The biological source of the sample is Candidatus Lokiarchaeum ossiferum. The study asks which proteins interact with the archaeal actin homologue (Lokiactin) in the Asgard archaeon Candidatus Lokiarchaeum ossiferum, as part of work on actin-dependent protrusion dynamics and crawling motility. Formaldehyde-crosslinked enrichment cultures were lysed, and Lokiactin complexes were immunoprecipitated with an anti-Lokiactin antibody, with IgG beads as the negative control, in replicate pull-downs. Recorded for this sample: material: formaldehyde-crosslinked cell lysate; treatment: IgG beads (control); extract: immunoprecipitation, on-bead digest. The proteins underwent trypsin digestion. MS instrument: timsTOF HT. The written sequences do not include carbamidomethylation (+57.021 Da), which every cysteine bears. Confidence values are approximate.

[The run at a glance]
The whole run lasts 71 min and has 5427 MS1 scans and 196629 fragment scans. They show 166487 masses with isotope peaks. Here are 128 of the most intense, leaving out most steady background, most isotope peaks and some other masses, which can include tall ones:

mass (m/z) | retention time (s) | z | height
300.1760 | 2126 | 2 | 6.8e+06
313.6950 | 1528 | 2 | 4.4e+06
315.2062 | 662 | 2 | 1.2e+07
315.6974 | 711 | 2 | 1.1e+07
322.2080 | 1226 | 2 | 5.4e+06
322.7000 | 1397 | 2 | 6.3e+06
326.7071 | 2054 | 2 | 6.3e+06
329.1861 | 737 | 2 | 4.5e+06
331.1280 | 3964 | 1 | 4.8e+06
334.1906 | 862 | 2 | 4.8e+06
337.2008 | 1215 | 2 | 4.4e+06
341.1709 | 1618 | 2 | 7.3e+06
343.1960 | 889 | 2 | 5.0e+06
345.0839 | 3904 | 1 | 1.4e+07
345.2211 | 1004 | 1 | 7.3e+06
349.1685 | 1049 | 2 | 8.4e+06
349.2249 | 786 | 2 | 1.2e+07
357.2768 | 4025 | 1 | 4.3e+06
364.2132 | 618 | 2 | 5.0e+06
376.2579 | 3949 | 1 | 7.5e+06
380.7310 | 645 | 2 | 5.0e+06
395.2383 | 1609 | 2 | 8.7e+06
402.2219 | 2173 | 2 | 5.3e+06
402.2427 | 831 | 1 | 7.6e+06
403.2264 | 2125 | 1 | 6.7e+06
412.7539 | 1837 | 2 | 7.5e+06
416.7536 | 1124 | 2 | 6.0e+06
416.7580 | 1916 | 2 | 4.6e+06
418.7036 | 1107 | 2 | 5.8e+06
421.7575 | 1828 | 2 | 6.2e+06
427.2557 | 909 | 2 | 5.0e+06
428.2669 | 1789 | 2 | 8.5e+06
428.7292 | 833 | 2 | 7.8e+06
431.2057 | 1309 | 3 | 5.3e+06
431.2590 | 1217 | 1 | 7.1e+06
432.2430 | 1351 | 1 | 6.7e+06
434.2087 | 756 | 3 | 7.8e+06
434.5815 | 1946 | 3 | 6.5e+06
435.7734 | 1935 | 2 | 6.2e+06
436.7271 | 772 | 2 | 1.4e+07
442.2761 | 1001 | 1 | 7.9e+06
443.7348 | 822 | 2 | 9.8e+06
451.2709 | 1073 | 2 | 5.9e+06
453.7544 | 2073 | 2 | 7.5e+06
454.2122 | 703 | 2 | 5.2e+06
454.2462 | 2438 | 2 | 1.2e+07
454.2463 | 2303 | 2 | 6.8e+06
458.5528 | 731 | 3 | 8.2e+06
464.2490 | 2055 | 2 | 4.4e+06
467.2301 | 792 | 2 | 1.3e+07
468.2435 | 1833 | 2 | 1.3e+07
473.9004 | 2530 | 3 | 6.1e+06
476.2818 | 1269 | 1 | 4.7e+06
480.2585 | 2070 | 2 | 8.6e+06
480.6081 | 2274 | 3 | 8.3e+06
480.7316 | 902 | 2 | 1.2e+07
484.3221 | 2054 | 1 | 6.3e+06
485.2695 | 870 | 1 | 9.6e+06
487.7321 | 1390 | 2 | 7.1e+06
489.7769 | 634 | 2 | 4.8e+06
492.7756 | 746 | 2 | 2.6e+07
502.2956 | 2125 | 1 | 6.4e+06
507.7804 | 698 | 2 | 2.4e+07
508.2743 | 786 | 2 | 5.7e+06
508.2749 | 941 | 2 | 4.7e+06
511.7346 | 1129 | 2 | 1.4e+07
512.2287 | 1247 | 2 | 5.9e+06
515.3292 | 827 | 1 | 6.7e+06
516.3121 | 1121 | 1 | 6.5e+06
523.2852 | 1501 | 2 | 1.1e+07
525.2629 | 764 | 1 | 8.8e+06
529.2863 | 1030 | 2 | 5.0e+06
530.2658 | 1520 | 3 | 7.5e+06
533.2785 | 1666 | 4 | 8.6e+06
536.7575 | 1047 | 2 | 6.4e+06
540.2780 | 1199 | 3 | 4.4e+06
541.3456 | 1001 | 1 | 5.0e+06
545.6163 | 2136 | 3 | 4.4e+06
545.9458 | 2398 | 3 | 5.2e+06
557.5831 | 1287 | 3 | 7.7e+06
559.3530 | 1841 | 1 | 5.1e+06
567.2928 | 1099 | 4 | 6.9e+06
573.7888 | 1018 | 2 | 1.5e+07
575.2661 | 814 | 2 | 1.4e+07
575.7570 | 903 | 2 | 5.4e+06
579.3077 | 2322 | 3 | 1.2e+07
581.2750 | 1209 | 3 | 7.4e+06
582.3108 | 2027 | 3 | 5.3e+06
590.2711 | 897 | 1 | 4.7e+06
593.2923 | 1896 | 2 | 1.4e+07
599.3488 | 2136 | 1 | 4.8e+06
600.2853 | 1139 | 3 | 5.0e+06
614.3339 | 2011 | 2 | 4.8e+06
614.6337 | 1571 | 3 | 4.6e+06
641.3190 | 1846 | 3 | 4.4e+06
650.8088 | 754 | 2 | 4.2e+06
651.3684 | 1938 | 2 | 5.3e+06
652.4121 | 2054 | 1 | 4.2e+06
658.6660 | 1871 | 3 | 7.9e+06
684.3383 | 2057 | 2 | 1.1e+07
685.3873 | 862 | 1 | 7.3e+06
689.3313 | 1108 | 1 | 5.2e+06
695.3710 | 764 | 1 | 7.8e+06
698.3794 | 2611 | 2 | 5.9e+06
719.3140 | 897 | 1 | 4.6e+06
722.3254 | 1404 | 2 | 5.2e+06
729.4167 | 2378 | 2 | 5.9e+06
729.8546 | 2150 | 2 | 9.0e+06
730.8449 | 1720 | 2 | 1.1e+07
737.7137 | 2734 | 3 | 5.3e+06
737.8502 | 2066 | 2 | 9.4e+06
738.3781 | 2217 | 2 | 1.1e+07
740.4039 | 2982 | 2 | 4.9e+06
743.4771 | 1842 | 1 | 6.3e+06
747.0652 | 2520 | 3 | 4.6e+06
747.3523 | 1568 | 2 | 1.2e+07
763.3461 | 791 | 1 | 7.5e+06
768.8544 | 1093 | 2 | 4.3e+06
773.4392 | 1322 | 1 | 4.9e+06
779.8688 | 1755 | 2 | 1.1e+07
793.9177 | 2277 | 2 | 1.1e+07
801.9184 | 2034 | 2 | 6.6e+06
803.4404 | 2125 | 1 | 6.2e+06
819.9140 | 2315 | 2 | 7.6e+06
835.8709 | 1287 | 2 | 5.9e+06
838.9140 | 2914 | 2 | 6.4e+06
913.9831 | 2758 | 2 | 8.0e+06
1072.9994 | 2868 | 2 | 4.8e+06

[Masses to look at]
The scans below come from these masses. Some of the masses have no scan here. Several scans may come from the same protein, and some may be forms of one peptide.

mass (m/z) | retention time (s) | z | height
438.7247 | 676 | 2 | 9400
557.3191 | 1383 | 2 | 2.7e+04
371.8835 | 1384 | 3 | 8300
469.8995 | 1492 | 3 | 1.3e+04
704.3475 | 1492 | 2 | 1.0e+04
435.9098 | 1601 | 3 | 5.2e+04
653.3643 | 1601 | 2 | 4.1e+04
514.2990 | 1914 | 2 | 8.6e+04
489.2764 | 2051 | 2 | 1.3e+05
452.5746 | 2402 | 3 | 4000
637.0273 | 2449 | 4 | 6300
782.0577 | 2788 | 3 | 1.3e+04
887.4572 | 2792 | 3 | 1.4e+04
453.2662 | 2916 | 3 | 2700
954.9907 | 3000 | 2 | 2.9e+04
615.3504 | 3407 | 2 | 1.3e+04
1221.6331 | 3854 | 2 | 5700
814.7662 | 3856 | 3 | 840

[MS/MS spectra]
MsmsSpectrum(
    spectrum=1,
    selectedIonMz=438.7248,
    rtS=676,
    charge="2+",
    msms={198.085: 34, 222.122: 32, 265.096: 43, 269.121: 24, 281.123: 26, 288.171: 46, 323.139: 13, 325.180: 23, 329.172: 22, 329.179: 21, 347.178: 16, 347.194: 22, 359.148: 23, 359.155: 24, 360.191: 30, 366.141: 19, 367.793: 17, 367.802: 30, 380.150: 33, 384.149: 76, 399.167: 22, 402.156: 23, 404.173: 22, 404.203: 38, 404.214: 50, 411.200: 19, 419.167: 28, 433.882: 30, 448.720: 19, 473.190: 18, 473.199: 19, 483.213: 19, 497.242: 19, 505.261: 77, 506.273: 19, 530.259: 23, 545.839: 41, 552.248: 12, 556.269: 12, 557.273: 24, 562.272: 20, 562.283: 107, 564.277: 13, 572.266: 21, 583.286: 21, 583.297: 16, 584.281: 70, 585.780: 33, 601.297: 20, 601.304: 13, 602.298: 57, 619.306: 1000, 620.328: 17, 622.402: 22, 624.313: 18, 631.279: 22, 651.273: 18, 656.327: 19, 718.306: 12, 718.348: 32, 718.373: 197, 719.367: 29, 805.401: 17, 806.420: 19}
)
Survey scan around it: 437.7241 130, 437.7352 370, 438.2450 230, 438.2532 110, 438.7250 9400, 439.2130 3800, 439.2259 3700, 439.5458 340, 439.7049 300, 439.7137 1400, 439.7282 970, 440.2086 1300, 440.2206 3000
Best candidate: ASVGGTGEAK
Estimated probability: 99%
Also possible: none close
Peak identities: 619.306 (y7) | 718.373 (y8) | 562.283 (y6) | 505.261 (y5) | 404.214 (y4) | 359.155 (TGEA internal) | 530.259 (b7) | 347.194 (y3) | 329.179 (y3-H2O) | 601.297 (y7-H2O) | 805.401 (y9)

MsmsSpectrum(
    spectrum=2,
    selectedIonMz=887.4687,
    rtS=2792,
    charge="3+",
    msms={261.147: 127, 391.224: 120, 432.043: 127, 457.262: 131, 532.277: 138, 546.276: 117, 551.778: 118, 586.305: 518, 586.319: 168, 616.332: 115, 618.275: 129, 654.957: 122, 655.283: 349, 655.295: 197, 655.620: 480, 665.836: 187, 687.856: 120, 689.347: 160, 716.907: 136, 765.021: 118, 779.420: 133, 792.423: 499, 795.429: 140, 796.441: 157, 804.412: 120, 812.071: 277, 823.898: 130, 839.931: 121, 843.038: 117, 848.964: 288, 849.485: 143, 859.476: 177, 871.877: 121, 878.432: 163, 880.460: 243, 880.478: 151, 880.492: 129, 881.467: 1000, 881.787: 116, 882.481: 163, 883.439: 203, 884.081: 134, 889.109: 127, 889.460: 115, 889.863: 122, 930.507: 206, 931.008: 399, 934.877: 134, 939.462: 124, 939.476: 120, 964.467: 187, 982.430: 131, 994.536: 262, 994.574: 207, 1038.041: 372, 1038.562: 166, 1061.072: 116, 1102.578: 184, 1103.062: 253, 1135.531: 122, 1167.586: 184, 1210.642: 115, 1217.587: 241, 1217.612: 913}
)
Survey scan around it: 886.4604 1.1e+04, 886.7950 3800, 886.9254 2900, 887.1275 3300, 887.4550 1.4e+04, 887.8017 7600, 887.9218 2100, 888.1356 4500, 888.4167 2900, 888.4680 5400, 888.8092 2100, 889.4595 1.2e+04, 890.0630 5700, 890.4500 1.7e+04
Best candidate: IITEESQYLPESDKLNLQNAINK
Estimated probability: 90%
Also possible: none close
Peak identities: 881.467 (parent-H2O 3+) | 1217.612 (y21 2+) | 586.305 (b5) | 792.423 (y14 2+) | 931.008 (y16 2+ 13C) | 1038.041 (y18 2+) | 848.964 (y15 2+) | 812.071 (y21 3+) | 994.536 (y17 2+) | 930.507 (y16 2+) | 964.467 (b8) | 1102.578 (y19 2+) | 457.262 (b4) | 881.787 (parent-NH3 3+)

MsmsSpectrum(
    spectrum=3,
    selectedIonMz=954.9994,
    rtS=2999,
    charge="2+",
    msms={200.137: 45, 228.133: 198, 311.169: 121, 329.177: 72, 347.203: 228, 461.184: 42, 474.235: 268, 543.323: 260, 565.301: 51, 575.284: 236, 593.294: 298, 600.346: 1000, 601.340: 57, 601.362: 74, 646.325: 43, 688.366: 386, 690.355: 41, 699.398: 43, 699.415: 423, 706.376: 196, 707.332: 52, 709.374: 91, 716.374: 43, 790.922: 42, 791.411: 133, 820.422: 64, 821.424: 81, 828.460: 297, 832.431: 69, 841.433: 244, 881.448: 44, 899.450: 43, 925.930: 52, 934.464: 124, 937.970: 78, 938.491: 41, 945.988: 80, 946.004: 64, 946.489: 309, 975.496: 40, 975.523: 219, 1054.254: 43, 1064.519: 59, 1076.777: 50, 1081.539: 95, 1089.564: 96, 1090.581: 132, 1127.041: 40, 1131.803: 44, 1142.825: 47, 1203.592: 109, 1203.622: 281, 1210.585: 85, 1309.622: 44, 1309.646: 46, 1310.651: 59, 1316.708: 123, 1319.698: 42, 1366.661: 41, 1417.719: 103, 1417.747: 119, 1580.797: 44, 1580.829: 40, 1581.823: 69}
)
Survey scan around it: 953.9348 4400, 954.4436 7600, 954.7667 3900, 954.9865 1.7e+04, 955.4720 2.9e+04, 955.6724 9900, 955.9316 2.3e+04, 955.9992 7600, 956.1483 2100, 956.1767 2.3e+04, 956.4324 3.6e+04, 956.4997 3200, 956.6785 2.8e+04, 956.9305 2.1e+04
Best candidate: NITYTINNFEVGPVATR
Estimated probability: 99%
Also possible: none close
Peak identities: 600.346 (y6) | 699.415 (y7) | 688.366 (b6-H2O) | 946.489 (parent-NH3 2+) | 593.294 (b5) | 828.460 (y8) | 1203.622 (y11) | 474.235 (b4-H2O) | 543.323 (y5) | 841.433 (y15 2+) | 575.284 (b5-H2O) | 347.203 (y3) | 975.523 (y9) | 228.133 (b2) | 706.376 (b6) | 934.464 (b8) | 1316.708 (y12) | 311.169 (b3-H2O) | 1417.747 (y13) | 1089.564 (y10) | 1081.539 (b9) | 709.374 (y13 2+) | 1210.585 (b10) | 945.988 (parent-H2O 2+) | 329.177 (b3) | 832.431 (y15-H2O 2+) | 820.422 (b7) | 1310.651 (b11 13C) | 1064.519 (b9-NH3) | 565.301 (a5) | 1309.646 (b11) | 200.137 (a2) | 1580.797 (y14) | 790.922 (y14 2+) | 1366.661 (b12)

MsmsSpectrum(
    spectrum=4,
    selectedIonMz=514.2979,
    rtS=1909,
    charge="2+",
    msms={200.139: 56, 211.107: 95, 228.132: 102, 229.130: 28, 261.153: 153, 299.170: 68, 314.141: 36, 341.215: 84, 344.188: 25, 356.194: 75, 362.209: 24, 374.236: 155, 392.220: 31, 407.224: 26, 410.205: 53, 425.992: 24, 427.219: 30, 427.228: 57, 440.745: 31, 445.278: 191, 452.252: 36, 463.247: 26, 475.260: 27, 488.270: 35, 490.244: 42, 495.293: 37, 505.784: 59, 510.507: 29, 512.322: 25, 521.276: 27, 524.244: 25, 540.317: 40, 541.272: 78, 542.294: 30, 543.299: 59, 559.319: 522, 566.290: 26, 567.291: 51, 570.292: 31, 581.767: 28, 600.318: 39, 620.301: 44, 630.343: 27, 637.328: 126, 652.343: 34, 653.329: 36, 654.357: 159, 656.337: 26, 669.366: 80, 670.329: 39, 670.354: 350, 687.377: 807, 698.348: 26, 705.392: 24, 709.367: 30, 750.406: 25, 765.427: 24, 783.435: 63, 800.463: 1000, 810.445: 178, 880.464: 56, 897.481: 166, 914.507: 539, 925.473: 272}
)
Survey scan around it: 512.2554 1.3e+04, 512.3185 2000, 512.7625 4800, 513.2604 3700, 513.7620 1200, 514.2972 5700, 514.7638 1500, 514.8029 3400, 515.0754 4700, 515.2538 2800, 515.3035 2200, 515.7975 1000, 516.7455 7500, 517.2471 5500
Best candidate: LNLQNAINK
Estimated probability: 99%
Also possible: none close
Peak identities: 800.463 (y7) | 687.377 (y6) | 914.507 (y8) | 559.319 (y5) | 670.354 (y6-NH3) | 445.278 (y4) | 897.481 (y8-NH3) | 654.357 (b6) | 374.236 (y3) | 261.153 (y2) | 637.328 (b6-NH3) | 228.132 (b2) | 211.107 (b2-NH3) | 341.215 (b3) | 356.194 (NLQ internal) | 299.170 (NAI internal) | 783.435 (y7-NH3) | 505.784 (parent-NH3 2+) | 427.228 (LQNA internal) | 200.139 (a2) | 452.252 (b4-NH3) | 392.220 (y7-NH3 2+) | 542.294 (y5-NH3) | 566.290 (b5-NH3) | 750.406 (b7-NH3) | 344.188 (y6 2+)

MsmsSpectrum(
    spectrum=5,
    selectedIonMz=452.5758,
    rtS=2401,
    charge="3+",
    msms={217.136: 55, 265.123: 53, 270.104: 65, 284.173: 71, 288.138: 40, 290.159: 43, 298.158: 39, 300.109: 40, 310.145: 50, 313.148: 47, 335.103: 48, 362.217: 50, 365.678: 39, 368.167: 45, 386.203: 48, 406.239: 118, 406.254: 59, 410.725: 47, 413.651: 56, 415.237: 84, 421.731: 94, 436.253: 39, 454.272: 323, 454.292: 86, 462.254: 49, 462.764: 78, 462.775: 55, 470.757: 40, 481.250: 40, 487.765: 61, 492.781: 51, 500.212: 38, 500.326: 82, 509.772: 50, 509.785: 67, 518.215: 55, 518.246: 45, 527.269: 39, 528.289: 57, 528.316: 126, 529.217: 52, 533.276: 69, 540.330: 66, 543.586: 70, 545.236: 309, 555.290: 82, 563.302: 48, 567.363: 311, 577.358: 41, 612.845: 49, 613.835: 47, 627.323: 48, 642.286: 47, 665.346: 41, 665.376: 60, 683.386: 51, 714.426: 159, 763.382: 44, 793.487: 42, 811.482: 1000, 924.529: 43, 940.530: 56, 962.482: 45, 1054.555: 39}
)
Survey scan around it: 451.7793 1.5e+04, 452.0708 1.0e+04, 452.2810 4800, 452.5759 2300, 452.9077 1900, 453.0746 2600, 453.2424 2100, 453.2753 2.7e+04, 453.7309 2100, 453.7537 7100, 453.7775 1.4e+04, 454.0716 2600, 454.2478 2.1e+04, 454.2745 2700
Best candidate: MVANEPFLGLHK
Estimated probability: 99%
Also possible: none close
Peak identities: 811.482 (y7) | 454.272 (y4) | 567.363 (y5) | 545.236 (b5) | 714.426 (y6) | 528.316 (PFLGL internal) | 406.239 (y7 2+) | 284.173 (y2) | 665.376 (PFLGLH internal) | 940.530 (y8) | 462.254 (y8-NH3 2+) | 612.845 (y11 2+) | 563.302 (y10 2+) | 642.286 (b6) | 470.757 (y8 2+) | 1054.555 (y9)

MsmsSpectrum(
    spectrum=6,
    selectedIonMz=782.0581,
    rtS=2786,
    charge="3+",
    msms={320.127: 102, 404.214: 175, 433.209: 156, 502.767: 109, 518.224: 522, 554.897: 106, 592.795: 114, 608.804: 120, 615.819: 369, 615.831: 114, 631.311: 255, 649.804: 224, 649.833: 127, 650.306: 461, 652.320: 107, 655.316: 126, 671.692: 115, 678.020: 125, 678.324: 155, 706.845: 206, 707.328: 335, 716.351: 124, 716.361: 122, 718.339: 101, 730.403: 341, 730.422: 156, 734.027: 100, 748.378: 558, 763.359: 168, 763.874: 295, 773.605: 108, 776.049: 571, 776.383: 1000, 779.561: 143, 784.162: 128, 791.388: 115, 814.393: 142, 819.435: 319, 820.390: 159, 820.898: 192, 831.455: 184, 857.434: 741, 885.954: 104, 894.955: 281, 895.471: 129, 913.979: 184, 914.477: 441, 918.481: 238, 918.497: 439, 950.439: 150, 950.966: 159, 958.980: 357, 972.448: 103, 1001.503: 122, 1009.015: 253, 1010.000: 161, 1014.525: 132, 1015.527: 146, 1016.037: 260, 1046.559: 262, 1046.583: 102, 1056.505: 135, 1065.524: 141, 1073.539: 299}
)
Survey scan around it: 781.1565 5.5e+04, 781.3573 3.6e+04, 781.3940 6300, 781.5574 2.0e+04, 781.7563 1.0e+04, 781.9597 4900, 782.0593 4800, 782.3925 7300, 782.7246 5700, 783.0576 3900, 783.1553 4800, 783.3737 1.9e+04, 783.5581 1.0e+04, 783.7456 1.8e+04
Best candidate: no peptide assigned

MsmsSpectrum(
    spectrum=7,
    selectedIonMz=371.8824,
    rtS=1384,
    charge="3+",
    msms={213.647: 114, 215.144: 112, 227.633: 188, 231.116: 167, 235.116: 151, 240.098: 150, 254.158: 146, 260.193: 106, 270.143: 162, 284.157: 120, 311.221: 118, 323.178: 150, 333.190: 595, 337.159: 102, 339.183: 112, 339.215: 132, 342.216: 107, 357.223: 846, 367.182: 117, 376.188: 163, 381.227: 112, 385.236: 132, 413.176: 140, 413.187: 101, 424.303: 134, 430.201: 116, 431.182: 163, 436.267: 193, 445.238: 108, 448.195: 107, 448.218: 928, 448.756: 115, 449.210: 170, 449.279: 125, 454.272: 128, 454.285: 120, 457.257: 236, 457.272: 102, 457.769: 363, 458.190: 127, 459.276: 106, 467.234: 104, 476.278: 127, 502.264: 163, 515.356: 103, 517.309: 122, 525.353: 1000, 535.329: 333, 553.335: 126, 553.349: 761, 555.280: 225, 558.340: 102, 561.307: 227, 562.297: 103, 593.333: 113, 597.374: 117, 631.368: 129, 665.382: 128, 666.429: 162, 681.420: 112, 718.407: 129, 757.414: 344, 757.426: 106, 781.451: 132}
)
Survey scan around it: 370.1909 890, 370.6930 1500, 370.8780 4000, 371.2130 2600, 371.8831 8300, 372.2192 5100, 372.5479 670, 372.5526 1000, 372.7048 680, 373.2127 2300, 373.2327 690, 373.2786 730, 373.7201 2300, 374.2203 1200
Best candidate: TVRPVIDASR
Estimated probability: 99%
Also possible: none close
Peak identities: 525.353 (a5) | 448.218 (y4) | 357.223 (b3) | 553.349 (b5) | 333.190 (y3) | 757.414 (y7) | 535.329 (b5-H2O) | 457.257 (y8 2+) | 561.307 (y5) | 436.267 (b4-H2O) | 431.182 (y4-NH3) | 666.429 (b6) | 254.158 (RP internal) | 339.215 (b3-H2O) | 781.451 (b7) | 454.272 (b4) | 430.201 (y4-H2O) | 448.756 (y8-NH3 2+)

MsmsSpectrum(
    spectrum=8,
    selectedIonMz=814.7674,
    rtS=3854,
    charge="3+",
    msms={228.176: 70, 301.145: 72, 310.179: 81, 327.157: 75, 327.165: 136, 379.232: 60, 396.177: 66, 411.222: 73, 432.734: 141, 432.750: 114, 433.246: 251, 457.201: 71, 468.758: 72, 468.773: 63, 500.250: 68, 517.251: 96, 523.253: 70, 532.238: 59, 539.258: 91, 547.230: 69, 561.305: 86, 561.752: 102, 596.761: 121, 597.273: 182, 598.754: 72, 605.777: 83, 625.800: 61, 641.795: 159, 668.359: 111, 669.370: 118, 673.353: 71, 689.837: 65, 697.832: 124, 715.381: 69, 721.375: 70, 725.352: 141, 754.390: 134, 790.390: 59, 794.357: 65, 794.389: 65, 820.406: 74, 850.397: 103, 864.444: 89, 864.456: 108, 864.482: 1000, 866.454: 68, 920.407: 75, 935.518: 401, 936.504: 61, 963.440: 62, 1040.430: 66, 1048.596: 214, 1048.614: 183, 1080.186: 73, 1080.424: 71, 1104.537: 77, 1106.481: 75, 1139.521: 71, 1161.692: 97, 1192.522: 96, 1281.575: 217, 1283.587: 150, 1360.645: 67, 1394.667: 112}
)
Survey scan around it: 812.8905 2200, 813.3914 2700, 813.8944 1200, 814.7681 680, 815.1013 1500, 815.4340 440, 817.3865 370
Best candidate: SGSLTEAFGMGTAAIIAPVGSITYK
Estimated probability: 90%
Also possible: none close
Peak identities: 864.482 (y8) | 935.518 (y9) | 1281.575 (b14) | 1048.596 (y10) | 327.165 (b4-H2O) | 432.750 (y8 2+) | 1394.667 (b15) | 668.359 (y6) | 850.397 (b9) | 1161.692 (y11) | 1192.522 (b13-H2O) | 310.179 (y2) | 411.222 (y3) | 1139.521 (b12) | 963.440 (b10-H2O)

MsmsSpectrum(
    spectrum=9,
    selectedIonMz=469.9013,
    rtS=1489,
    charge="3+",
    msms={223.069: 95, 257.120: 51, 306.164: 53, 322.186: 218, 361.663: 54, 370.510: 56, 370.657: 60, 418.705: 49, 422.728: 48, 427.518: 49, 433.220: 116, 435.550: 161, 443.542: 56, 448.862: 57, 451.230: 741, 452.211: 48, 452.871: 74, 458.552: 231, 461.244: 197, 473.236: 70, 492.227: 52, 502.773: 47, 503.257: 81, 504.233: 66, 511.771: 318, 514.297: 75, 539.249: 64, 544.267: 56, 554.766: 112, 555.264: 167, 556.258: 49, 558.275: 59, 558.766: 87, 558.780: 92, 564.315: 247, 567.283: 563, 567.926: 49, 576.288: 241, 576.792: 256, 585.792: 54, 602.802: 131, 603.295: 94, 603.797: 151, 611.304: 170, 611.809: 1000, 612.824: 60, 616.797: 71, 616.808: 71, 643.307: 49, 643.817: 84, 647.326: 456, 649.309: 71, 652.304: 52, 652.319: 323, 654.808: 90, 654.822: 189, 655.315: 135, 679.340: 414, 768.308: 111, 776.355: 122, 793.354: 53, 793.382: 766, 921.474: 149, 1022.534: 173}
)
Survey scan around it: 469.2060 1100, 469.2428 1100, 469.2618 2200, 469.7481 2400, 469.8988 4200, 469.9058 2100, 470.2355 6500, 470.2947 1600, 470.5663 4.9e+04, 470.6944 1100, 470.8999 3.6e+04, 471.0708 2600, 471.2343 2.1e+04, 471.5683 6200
Best candidate: NAAETKNDIEFR
Estimated probability: 99%
Also possible: none close
Peak identities: 611.809 (y10 2+) | 793.382 (y6) | 451.230 (y3) | 567.283 (y9-H2O 2+) | 647.326 (y11 2+) | 679.340 (y5) | 511.771 (y8 2+) | 576.792 (y9 2+ 13C) | 564.315 (y4) | 576.288 (y9 2+) | 322.186 (y2) | 461.244 (y7 2+) | 1022.534 (y8) | 921.474 (y7) | 602.802 (y10-H2O 2+) | 776.355 (y6-NH3) | 433.220 (y3-H2O) | 603.295 (y10-NH3 2+) | 503.257 (y8-NH3 2+) | 473.236 (ETKN internal) | 257.120 (b3)

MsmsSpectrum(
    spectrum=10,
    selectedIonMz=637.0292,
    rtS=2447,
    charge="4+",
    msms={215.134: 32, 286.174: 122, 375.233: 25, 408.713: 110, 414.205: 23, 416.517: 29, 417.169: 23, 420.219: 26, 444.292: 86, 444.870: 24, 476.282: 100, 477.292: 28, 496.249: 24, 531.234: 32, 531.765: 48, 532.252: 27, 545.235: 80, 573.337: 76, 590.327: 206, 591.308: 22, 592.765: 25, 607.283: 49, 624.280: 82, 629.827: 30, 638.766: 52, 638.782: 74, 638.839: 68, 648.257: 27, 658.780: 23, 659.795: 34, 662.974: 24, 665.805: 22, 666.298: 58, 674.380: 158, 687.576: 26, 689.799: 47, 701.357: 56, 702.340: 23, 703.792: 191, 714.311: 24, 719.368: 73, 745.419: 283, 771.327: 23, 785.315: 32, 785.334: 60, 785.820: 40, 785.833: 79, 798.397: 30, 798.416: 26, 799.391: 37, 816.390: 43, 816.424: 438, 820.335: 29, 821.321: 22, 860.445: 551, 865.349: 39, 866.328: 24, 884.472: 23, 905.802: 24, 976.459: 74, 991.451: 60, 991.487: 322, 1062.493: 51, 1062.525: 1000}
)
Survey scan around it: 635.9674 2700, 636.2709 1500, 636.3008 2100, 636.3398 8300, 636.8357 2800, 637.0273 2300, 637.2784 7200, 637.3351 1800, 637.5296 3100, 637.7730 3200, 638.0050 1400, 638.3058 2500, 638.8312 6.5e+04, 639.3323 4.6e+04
Best candidate: TGKPTCHFCWMYCPENTVTR
Estimated probability: 90%
Also possible: none close
Peak identities: 816.424 (y7) | 590.327 (y5) | 703.792 (b11 2+) | 408.713 (y7 2+) | 476.282 (y4) | 545.235 (b9 2+) | 785.833 (b12 2+ 13C) | 976.459 (y8) | 719.368 (y6) | 785.334 (b12 2+) | 701.357 (y6-H2O) | 865.349 (b13 2+) | 799.391 (y7-NH3) | 798.416 (y7-H2O) | 375.233 (y3) | 702.340 (y6-NH3)

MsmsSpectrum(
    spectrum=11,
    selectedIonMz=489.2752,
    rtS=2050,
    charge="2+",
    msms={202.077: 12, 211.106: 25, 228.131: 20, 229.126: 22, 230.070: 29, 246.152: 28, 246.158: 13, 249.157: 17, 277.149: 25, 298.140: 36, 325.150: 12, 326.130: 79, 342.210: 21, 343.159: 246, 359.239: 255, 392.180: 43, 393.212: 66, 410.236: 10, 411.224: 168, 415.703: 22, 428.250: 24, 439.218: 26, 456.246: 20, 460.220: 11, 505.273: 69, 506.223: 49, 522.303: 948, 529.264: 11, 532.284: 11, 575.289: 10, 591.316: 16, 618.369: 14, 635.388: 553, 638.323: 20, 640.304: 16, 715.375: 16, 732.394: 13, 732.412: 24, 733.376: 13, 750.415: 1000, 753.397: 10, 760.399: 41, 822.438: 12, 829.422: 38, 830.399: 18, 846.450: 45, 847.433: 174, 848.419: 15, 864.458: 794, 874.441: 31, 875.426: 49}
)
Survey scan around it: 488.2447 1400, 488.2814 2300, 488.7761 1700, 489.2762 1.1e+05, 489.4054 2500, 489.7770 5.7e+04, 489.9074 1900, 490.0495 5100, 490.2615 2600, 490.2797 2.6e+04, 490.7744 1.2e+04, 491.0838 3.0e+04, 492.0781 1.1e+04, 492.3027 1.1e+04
Best candidate: LNDLYIAR
Estimated probability: 99%
Also possible: none close
Peak identities: 750.415 (y6) | 522.303 (y4) | 864.458 (y7) | 635.388 (y5) | 359.239 (y3) | 343.159 (b3) | 847.433 (y7-NH3) | 505.273 (y4-NH3) | 506.223 (NDLY internal) | 846.450 (y7-H2O) | 392.180 (DLY internal) | 439.218 (b4-NH3) | 211.106 (b2-NH3) | 428.250 (a4) | 342.210 (y3-NH3) | 228.131 (b2) | 456.246 (b4) | 732.394 (b6) | 246.158 (y2) | 325.150 (b3-H2O)

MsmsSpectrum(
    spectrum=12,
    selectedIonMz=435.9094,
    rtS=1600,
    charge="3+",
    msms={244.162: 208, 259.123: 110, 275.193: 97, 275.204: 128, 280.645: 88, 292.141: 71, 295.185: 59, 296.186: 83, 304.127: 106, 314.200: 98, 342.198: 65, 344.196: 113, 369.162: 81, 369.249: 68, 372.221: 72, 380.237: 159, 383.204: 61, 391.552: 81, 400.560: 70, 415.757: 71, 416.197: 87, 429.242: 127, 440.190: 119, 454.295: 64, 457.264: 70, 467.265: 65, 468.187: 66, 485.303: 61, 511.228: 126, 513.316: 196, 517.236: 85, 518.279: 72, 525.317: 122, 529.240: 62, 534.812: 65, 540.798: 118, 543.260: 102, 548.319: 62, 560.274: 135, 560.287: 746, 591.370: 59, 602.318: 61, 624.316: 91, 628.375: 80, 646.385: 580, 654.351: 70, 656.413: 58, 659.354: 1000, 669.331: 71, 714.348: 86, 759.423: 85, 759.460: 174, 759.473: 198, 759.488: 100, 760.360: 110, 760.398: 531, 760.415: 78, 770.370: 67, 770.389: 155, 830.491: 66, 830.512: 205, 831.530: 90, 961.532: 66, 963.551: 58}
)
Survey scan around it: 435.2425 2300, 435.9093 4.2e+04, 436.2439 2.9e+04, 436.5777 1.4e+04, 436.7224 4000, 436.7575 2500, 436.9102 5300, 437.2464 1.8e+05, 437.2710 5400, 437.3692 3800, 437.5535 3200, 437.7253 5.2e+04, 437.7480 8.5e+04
Best candidate: ATTAMAIGSNIKK
Estimated probability: 99%
Also possible: none close
Peak identities: 646.385 (y6) | 830.512 (y8) | 759.473 (y7) | 380.237 (y7 2+) | 275.204 (y2) | 628.375 (y6-H2O) | 415.757 (y8 2+) | 961.532 (y9) | 529.240 (b6-H2O) | 485.303 (y4-NH3) | 295.185 (y5 2+)

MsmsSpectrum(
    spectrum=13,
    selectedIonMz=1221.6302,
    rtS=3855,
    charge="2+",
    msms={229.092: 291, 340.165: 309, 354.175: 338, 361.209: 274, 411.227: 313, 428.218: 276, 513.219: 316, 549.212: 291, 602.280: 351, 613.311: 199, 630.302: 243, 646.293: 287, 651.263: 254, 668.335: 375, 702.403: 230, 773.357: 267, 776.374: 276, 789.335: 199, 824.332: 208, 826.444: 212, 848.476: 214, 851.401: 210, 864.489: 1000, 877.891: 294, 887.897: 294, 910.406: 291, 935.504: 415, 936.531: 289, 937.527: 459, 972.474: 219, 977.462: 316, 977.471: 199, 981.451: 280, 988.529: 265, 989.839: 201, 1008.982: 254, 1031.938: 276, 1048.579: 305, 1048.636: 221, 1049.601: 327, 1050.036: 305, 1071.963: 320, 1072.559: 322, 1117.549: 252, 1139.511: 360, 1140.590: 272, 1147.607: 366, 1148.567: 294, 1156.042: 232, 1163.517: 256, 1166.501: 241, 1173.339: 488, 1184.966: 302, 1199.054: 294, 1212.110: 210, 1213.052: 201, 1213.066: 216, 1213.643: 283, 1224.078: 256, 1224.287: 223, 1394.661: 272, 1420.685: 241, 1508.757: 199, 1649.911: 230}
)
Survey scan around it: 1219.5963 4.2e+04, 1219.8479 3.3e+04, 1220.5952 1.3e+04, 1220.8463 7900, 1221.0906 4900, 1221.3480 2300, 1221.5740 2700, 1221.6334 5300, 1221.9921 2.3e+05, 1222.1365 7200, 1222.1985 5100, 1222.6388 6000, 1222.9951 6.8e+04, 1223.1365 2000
Same neutral mass as scan 8, at another charge and at about the same time. The peaks in common include that scan's b12, b15, y3, y8 and y9.
Best candidate: SGSLTEAFGMGTAAIIAPVGSITYK
Estimated probability: 90%
Also possible: none close
Peak identities: 864.489 (y8) | 935.504 (y9) | 1139.511 (b12) | 411.227 (y3) | 646.293 (b7) | 981.451 (b10) | 428.218 (b5-H2O) | 1140.590 (y23-H2O 2+) | 1394.661 (b15) | 1649.911 (y17)

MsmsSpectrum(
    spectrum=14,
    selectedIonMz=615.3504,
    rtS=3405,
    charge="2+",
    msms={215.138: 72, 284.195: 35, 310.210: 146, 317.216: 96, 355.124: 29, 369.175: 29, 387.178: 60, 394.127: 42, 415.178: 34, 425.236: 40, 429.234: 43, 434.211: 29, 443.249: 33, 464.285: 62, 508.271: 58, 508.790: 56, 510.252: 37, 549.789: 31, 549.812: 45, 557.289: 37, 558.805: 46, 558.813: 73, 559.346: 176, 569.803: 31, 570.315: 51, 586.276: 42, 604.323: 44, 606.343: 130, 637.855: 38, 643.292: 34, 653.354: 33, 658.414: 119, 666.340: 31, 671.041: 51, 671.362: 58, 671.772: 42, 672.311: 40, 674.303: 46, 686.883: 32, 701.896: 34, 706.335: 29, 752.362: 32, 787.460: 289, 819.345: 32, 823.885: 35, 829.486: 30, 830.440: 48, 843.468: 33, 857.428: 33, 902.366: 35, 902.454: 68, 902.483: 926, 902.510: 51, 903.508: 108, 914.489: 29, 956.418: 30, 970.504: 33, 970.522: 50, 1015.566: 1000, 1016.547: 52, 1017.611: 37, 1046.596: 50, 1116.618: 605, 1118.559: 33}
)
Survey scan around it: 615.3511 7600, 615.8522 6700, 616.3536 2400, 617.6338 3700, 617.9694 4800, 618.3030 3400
Best candidate: ITIDEVIEGIK
Estimated probability: 99%
Also possible: none close
Peak identities: 1015.566 (y9) | 902.483 (y8) | 1116.618 (y10) | 787.460 (y7) | 559.346 (y5) | 310.210 (b3-H2O) | 606.343 (parent-H2O 2+) | 658.414 (y6) | 317.216 (y3) | 558.813 (y10 2+) | 215.138 (b2) | 671.362 (b6) | 549.812 (y10-H2O 2+) | 429.234 (y4-NH3) | 425.236 (b4-H2O) | 970.504 (b9) | 443.249 (b4) | 653.354 (b6-H2O)

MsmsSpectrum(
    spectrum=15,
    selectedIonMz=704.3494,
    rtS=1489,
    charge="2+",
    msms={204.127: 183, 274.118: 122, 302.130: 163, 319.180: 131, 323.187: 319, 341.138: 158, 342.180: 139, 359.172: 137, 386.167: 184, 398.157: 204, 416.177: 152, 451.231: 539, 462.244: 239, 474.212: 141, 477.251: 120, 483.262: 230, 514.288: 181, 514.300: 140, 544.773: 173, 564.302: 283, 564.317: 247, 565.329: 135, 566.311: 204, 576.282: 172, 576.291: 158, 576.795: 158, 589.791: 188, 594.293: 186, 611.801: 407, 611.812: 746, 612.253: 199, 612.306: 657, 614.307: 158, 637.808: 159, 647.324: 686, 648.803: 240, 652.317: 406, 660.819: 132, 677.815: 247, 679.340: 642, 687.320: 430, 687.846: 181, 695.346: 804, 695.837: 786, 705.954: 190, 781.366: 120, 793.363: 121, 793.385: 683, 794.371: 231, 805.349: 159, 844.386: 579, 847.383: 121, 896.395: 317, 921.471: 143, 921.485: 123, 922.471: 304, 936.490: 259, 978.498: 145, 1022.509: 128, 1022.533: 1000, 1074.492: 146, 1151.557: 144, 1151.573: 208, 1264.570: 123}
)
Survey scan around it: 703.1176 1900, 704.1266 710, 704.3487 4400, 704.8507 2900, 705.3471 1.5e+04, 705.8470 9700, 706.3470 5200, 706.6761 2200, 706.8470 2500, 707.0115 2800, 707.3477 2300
Same neutral mass as scan 9, at another charge and at about the same time. Shared peaks include that scan's y4, y5, y6, y7, y8, y9 2+, y10 2+ and y11 2+.
Best candidate: NAAETKNDIEFR
Estimated probability: 99%
Also possible: none close
Peak identities: 1022.533 (y8) | 695.346 (parent-H2O 2+) | 695.837 (parent-NH3 2+) | 611.812 (y10 2+) | 647.324 (y11 2+) | 793.385 (y6) | 679.340 (y5) | 844.386 (b8) | 451.231 (y3) | 564.317 (y4) | 1151.573 (y9) | 386.167 (b4) | 576.291 (y9 2+) | 576.795 (y9 2+ 13C) | 921.485 (y7)
Apparently also in the isolation window: ICAEHGIDPVNGK/2 at m/z 705.35, with 514.300 (y5) | 781.366 (b7) | 896.395 (b8) | 936.490 (y9)

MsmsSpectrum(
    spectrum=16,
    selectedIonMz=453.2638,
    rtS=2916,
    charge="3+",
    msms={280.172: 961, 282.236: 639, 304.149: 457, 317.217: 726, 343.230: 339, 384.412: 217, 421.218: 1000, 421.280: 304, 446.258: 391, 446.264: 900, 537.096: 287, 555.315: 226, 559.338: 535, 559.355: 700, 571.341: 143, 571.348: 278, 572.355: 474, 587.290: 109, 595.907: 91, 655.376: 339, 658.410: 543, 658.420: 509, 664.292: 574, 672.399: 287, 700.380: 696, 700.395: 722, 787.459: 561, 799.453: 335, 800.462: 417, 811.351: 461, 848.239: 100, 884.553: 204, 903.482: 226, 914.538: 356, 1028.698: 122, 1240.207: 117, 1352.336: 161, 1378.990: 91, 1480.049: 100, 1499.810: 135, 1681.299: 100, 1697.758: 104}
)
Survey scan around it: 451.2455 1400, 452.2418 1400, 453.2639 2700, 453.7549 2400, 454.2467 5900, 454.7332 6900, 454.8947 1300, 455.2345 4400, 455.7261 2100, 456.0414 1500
Against scan 14, this peptide measures about 128.08 Da heavier. Shared peaks include scan 14's y3, y5, y6 and y7. Moved by the same mass: scan 14's b2 to 343.230 (b3 here), b6 to 799.453 (b7 here).
Best candidate: KITIDEVIEGIK
Estimated probability: 90%
Also possible: none close
Peak identities: 280.172 (y5 2+) | 446.264 (y4) | 317.217 (y3) | 700.395 (b6) | 787.459 (y7) | 658.410 (y6) | 559.338 (y5) | 343.230 (b3) | 799.453 (b7) | 571.348 (b5)

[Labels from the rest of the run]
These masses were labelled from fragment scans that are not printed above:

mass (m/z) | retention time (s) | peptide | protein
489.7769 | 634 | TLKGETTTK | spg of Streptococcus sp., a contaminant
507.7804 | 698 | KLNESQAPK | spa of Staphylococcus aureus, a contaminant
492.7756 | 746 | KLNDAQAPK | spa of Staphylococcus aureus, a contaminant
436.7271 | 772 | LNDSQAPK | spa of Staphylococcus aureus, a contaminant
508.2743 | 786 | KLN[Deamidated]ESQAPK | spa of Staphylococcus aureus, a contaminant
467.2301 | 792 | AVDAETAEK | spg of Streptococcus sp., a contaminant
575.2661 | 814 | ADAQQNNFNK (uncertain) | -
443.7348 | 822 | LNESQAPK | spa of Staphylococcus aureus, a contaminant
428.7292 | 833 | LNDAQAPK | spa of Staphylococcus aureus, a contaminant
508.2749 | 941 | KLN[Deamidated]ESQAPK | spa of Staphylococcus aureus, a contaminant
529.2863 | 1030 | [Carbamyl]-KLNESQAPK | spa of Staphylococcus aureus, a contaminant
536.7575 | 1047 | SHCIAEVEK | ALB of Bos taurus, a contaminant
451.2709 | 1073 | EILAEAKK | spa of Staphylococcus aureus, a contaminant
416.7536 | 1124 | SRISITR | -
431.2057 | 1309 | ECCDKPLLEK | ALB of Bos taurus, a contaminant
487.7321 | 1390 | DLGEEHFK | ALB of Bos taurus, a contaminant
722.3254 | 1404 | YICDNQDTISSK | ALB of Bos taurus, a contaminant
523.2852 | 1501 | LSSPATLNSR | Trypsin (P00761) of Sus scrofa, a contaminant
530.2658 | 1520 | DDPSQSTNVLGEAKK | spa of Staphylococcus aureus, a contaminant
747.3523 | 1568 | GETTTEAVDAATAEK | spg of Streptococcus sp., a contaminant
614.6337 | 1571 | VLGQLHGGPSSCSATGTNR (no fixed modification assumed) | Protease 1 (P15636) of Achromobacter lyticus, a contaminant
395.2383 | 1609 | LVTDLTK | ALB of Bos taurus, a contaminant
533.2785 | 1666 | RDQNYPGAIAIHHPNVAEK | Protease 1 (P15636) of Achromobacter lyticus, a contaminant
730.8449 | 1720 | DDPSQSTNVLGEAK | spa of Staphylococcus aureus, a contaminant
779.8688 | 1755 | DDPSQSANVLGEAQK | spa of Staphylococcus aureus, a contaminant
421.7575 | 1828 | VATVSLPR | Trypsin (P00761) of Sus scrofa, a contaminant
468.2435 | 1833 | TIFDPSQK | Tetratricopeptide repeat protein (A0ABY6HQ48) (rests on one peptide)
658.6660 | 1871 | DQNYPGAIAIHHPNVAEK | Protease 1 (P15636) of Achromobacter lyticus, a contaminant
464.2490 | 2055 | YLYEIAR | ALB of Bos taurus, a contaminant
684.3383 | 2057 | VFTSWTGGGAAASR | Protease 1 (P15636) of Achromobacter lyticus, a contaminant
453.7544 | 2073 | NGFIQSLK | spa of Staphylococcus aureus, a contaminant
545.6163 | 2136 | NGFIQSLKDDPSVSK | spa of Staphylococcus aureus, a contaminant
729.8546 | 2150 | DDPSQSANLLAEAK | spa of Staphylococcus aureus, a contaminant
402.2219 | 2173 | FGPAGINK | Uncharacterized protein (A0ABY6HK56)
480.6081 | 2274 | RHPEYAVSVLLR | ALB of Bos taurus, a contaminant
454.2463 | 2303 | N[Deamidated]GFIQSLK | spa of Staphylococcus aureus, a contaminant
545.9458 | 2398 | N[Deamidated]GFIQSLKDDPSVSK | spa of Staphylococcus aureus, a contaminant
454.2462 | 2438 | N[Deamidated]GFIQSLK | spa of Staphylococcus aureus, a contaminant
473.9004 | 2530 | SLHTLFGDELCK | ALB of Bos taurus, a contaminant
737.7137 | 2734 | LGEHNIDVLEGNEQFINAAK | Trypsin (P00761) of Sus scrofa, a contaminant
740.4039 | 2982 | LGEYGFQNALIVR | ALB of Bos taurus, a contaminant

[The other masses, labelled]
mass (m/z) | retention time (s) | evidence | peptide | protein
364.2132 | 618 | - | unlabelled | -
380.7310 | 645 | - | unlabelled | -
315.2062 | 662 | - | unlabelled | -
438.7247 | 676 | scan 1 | ASVGGTGEAK | Branched-chain-amino-acid transaminase (A0ABY6HQJ4)
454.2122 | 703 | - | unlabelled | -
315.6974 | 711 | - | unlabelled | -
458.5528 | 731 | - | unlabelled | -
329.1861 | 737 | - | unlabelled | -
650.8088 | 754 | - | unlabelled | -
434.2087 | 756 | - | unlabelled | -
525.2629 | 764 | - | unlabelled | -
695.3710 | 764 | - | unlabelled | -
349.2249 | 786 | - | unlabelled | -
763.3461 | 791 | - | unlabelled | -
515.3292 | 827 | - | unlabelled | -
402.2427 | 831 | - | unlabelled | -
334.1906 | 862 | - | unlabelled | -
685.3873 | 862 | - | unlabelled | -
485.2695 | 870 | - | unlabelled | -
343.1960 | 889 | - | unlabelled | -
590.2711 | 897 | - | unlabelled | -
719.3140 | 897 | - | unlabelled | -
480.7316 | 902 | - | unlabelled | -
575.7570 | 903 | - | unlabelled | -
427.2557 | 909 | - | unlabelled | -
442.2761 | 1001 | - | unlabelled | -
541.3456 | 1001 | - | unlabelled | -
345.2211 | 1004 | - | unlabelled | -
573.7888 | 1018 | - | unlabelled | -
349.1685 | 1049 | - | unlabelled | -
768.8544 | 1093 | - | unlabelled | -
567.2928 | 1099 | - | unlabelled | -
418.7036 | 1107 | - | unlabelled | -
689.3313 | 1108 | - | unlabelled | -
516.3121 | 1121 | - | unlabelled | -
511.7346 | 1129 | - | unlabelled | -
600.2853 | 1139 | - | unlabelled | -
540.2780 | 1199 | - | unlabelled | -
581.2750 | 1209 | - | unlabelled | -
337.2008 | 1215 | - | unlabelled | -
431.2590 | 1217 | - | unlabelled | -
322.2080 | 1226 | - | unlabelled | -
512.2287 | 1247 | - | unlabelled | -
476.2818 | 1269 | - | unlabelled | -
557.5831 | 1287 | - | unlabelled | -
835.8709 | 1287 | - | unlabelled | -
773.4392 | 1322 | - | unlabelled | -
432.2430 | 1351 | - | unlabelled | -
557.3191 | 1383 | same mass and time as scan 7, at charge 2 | TVRPVIDASR | 4Fe-4S ferredoxin-type domain-containing protein (A0ABY6HR70)
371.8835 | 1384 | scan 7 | TVRPVIDASR | 4Fe-4S ferredoxin-type domain-containing protein (A0ABY6HR70)
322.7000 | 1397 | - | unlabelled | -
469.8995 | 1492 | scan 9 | NAAETKNDIEFR | Crotonobetainyl-CoA reductase (A0ABY6HW85)
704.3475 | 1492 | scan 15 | NAAETKNDIEFR | Crotonobetainyl-CoA reductase (A0ABY6HW85)
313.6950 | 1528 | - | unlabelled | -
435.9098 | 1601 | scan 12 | ATTAMAIGSNIKK | Crotonobetainyl-CoA reductase (A0ABY6HW85)
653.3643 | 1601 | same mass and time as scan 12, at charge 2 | ATTAMAIGSNIKK | Crotonobetainyl-CoA reductase (A0ABY6HW85)
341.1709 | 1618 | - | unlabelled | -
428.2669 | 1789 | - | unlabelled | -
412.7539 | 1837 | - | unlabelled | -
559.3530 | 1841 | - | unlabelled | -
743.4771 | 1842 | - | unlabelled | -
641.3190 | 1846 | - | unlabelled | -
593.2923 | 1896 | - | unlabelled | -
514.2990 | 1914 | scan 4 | LNLQNAINK | Crotonobetainyl-CoA reductase (A0ABY6HW85)
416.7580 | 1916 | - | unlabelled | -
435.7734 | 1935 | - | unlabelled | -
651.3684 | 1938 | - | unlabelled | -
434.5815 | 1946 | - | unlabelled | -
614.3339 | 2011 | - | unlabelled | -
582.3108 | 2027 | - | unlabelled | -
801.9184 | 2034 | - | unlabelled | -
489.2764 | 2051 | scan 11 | LNDLYIAR | Crotonobetainyl-CoA reductase (A0ABY6HW85)
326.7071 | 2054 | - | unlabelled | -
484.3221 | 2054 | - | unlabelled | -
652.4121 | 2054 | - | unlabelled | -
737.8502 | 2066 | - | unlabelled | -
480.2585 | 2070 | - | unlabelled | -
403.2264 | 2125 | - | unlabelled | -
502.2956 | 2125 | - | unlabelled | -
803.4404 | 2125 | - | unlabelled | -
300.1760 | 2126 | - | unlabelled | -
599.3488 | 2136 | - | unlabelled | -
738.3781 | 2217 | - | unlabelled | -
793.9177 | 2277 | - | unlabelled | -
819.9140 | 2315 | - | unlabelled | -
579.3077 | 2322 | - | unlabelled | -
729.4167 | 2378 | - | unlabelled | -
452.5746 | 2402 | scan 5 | MVANEPFLGLHK | Branched-chain-amino-acid transaminase (A0ABY6HQJ4)
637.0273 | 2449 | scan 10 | TGKPTCHFCWMYCPENTVTR | 4Fe-4S ferredoxin-type domain-containing protein (A0ABY6HR70)
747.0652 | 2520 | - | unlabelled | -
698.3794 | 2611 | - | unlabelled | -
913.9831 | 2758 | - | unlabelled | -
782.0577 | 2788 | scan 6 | unlabelled | -
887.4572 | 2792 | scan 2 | IITEESQYLPESDKLNLQNAINK | Crotonobetainyl-CoA reductase (A0ABY6HW85)
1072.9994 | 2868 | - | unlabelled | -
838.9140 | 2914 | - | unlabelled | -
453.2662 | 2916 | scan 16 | KITIDEVIEGIK | Branched-chain-amino-acid transaminase (A0ABY6HQJ4)
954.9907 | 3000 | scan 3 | NITYTINNFEVGPVATR | Branched-chain-amino-acid transaminase (A0ABY6HQJ4)
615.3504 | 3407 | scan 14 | ITIDEVIEGIK | Branched-chain-amino-acid transaminase (A0ABY6HQJ4)
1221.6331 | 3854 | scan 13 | SGSLTEAFGMGTAAIIAPVGSITYK | Branched-chain-amino-acid transaminase (A0ABY6HQJ4)
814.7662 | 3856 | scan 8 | SGSLTEAFGMGTAAIIAPVGSITYK | Branched-chain-amino-acid transaminase (A0ABY6HQJ4)
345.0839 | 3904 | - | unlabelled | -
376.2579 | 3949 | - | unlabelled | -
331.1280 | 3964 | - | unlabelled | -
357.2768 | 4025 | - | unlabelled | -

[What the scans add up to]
- Scans 1, 3, 5, 8, 13, 14 and 16: 6 peptides of Branched-chain-amino-acid transaminase (NEF87_001447, A0ABY6HQJ4). These scans cover residues 140-151, 186-195 and 278-331 of its 356 residues.
- Scans 2, 4, 9, 11, 12 and 15: 5 peptides of Crotonobetainyl-CoA reductase (NEF87_003131, A0ABY6HW85). These scans cover residues 427-439, 451-458, 462-484 and 487-498 of its 521 residues.
- Scans 7 and 10: 2 peptides of 4Fe-4S ferredoxin-type domain-containing protein (NEF87_002290, A0ABY6HR70). These scans cover residues 38-47 and 53-72 of its 111 residues.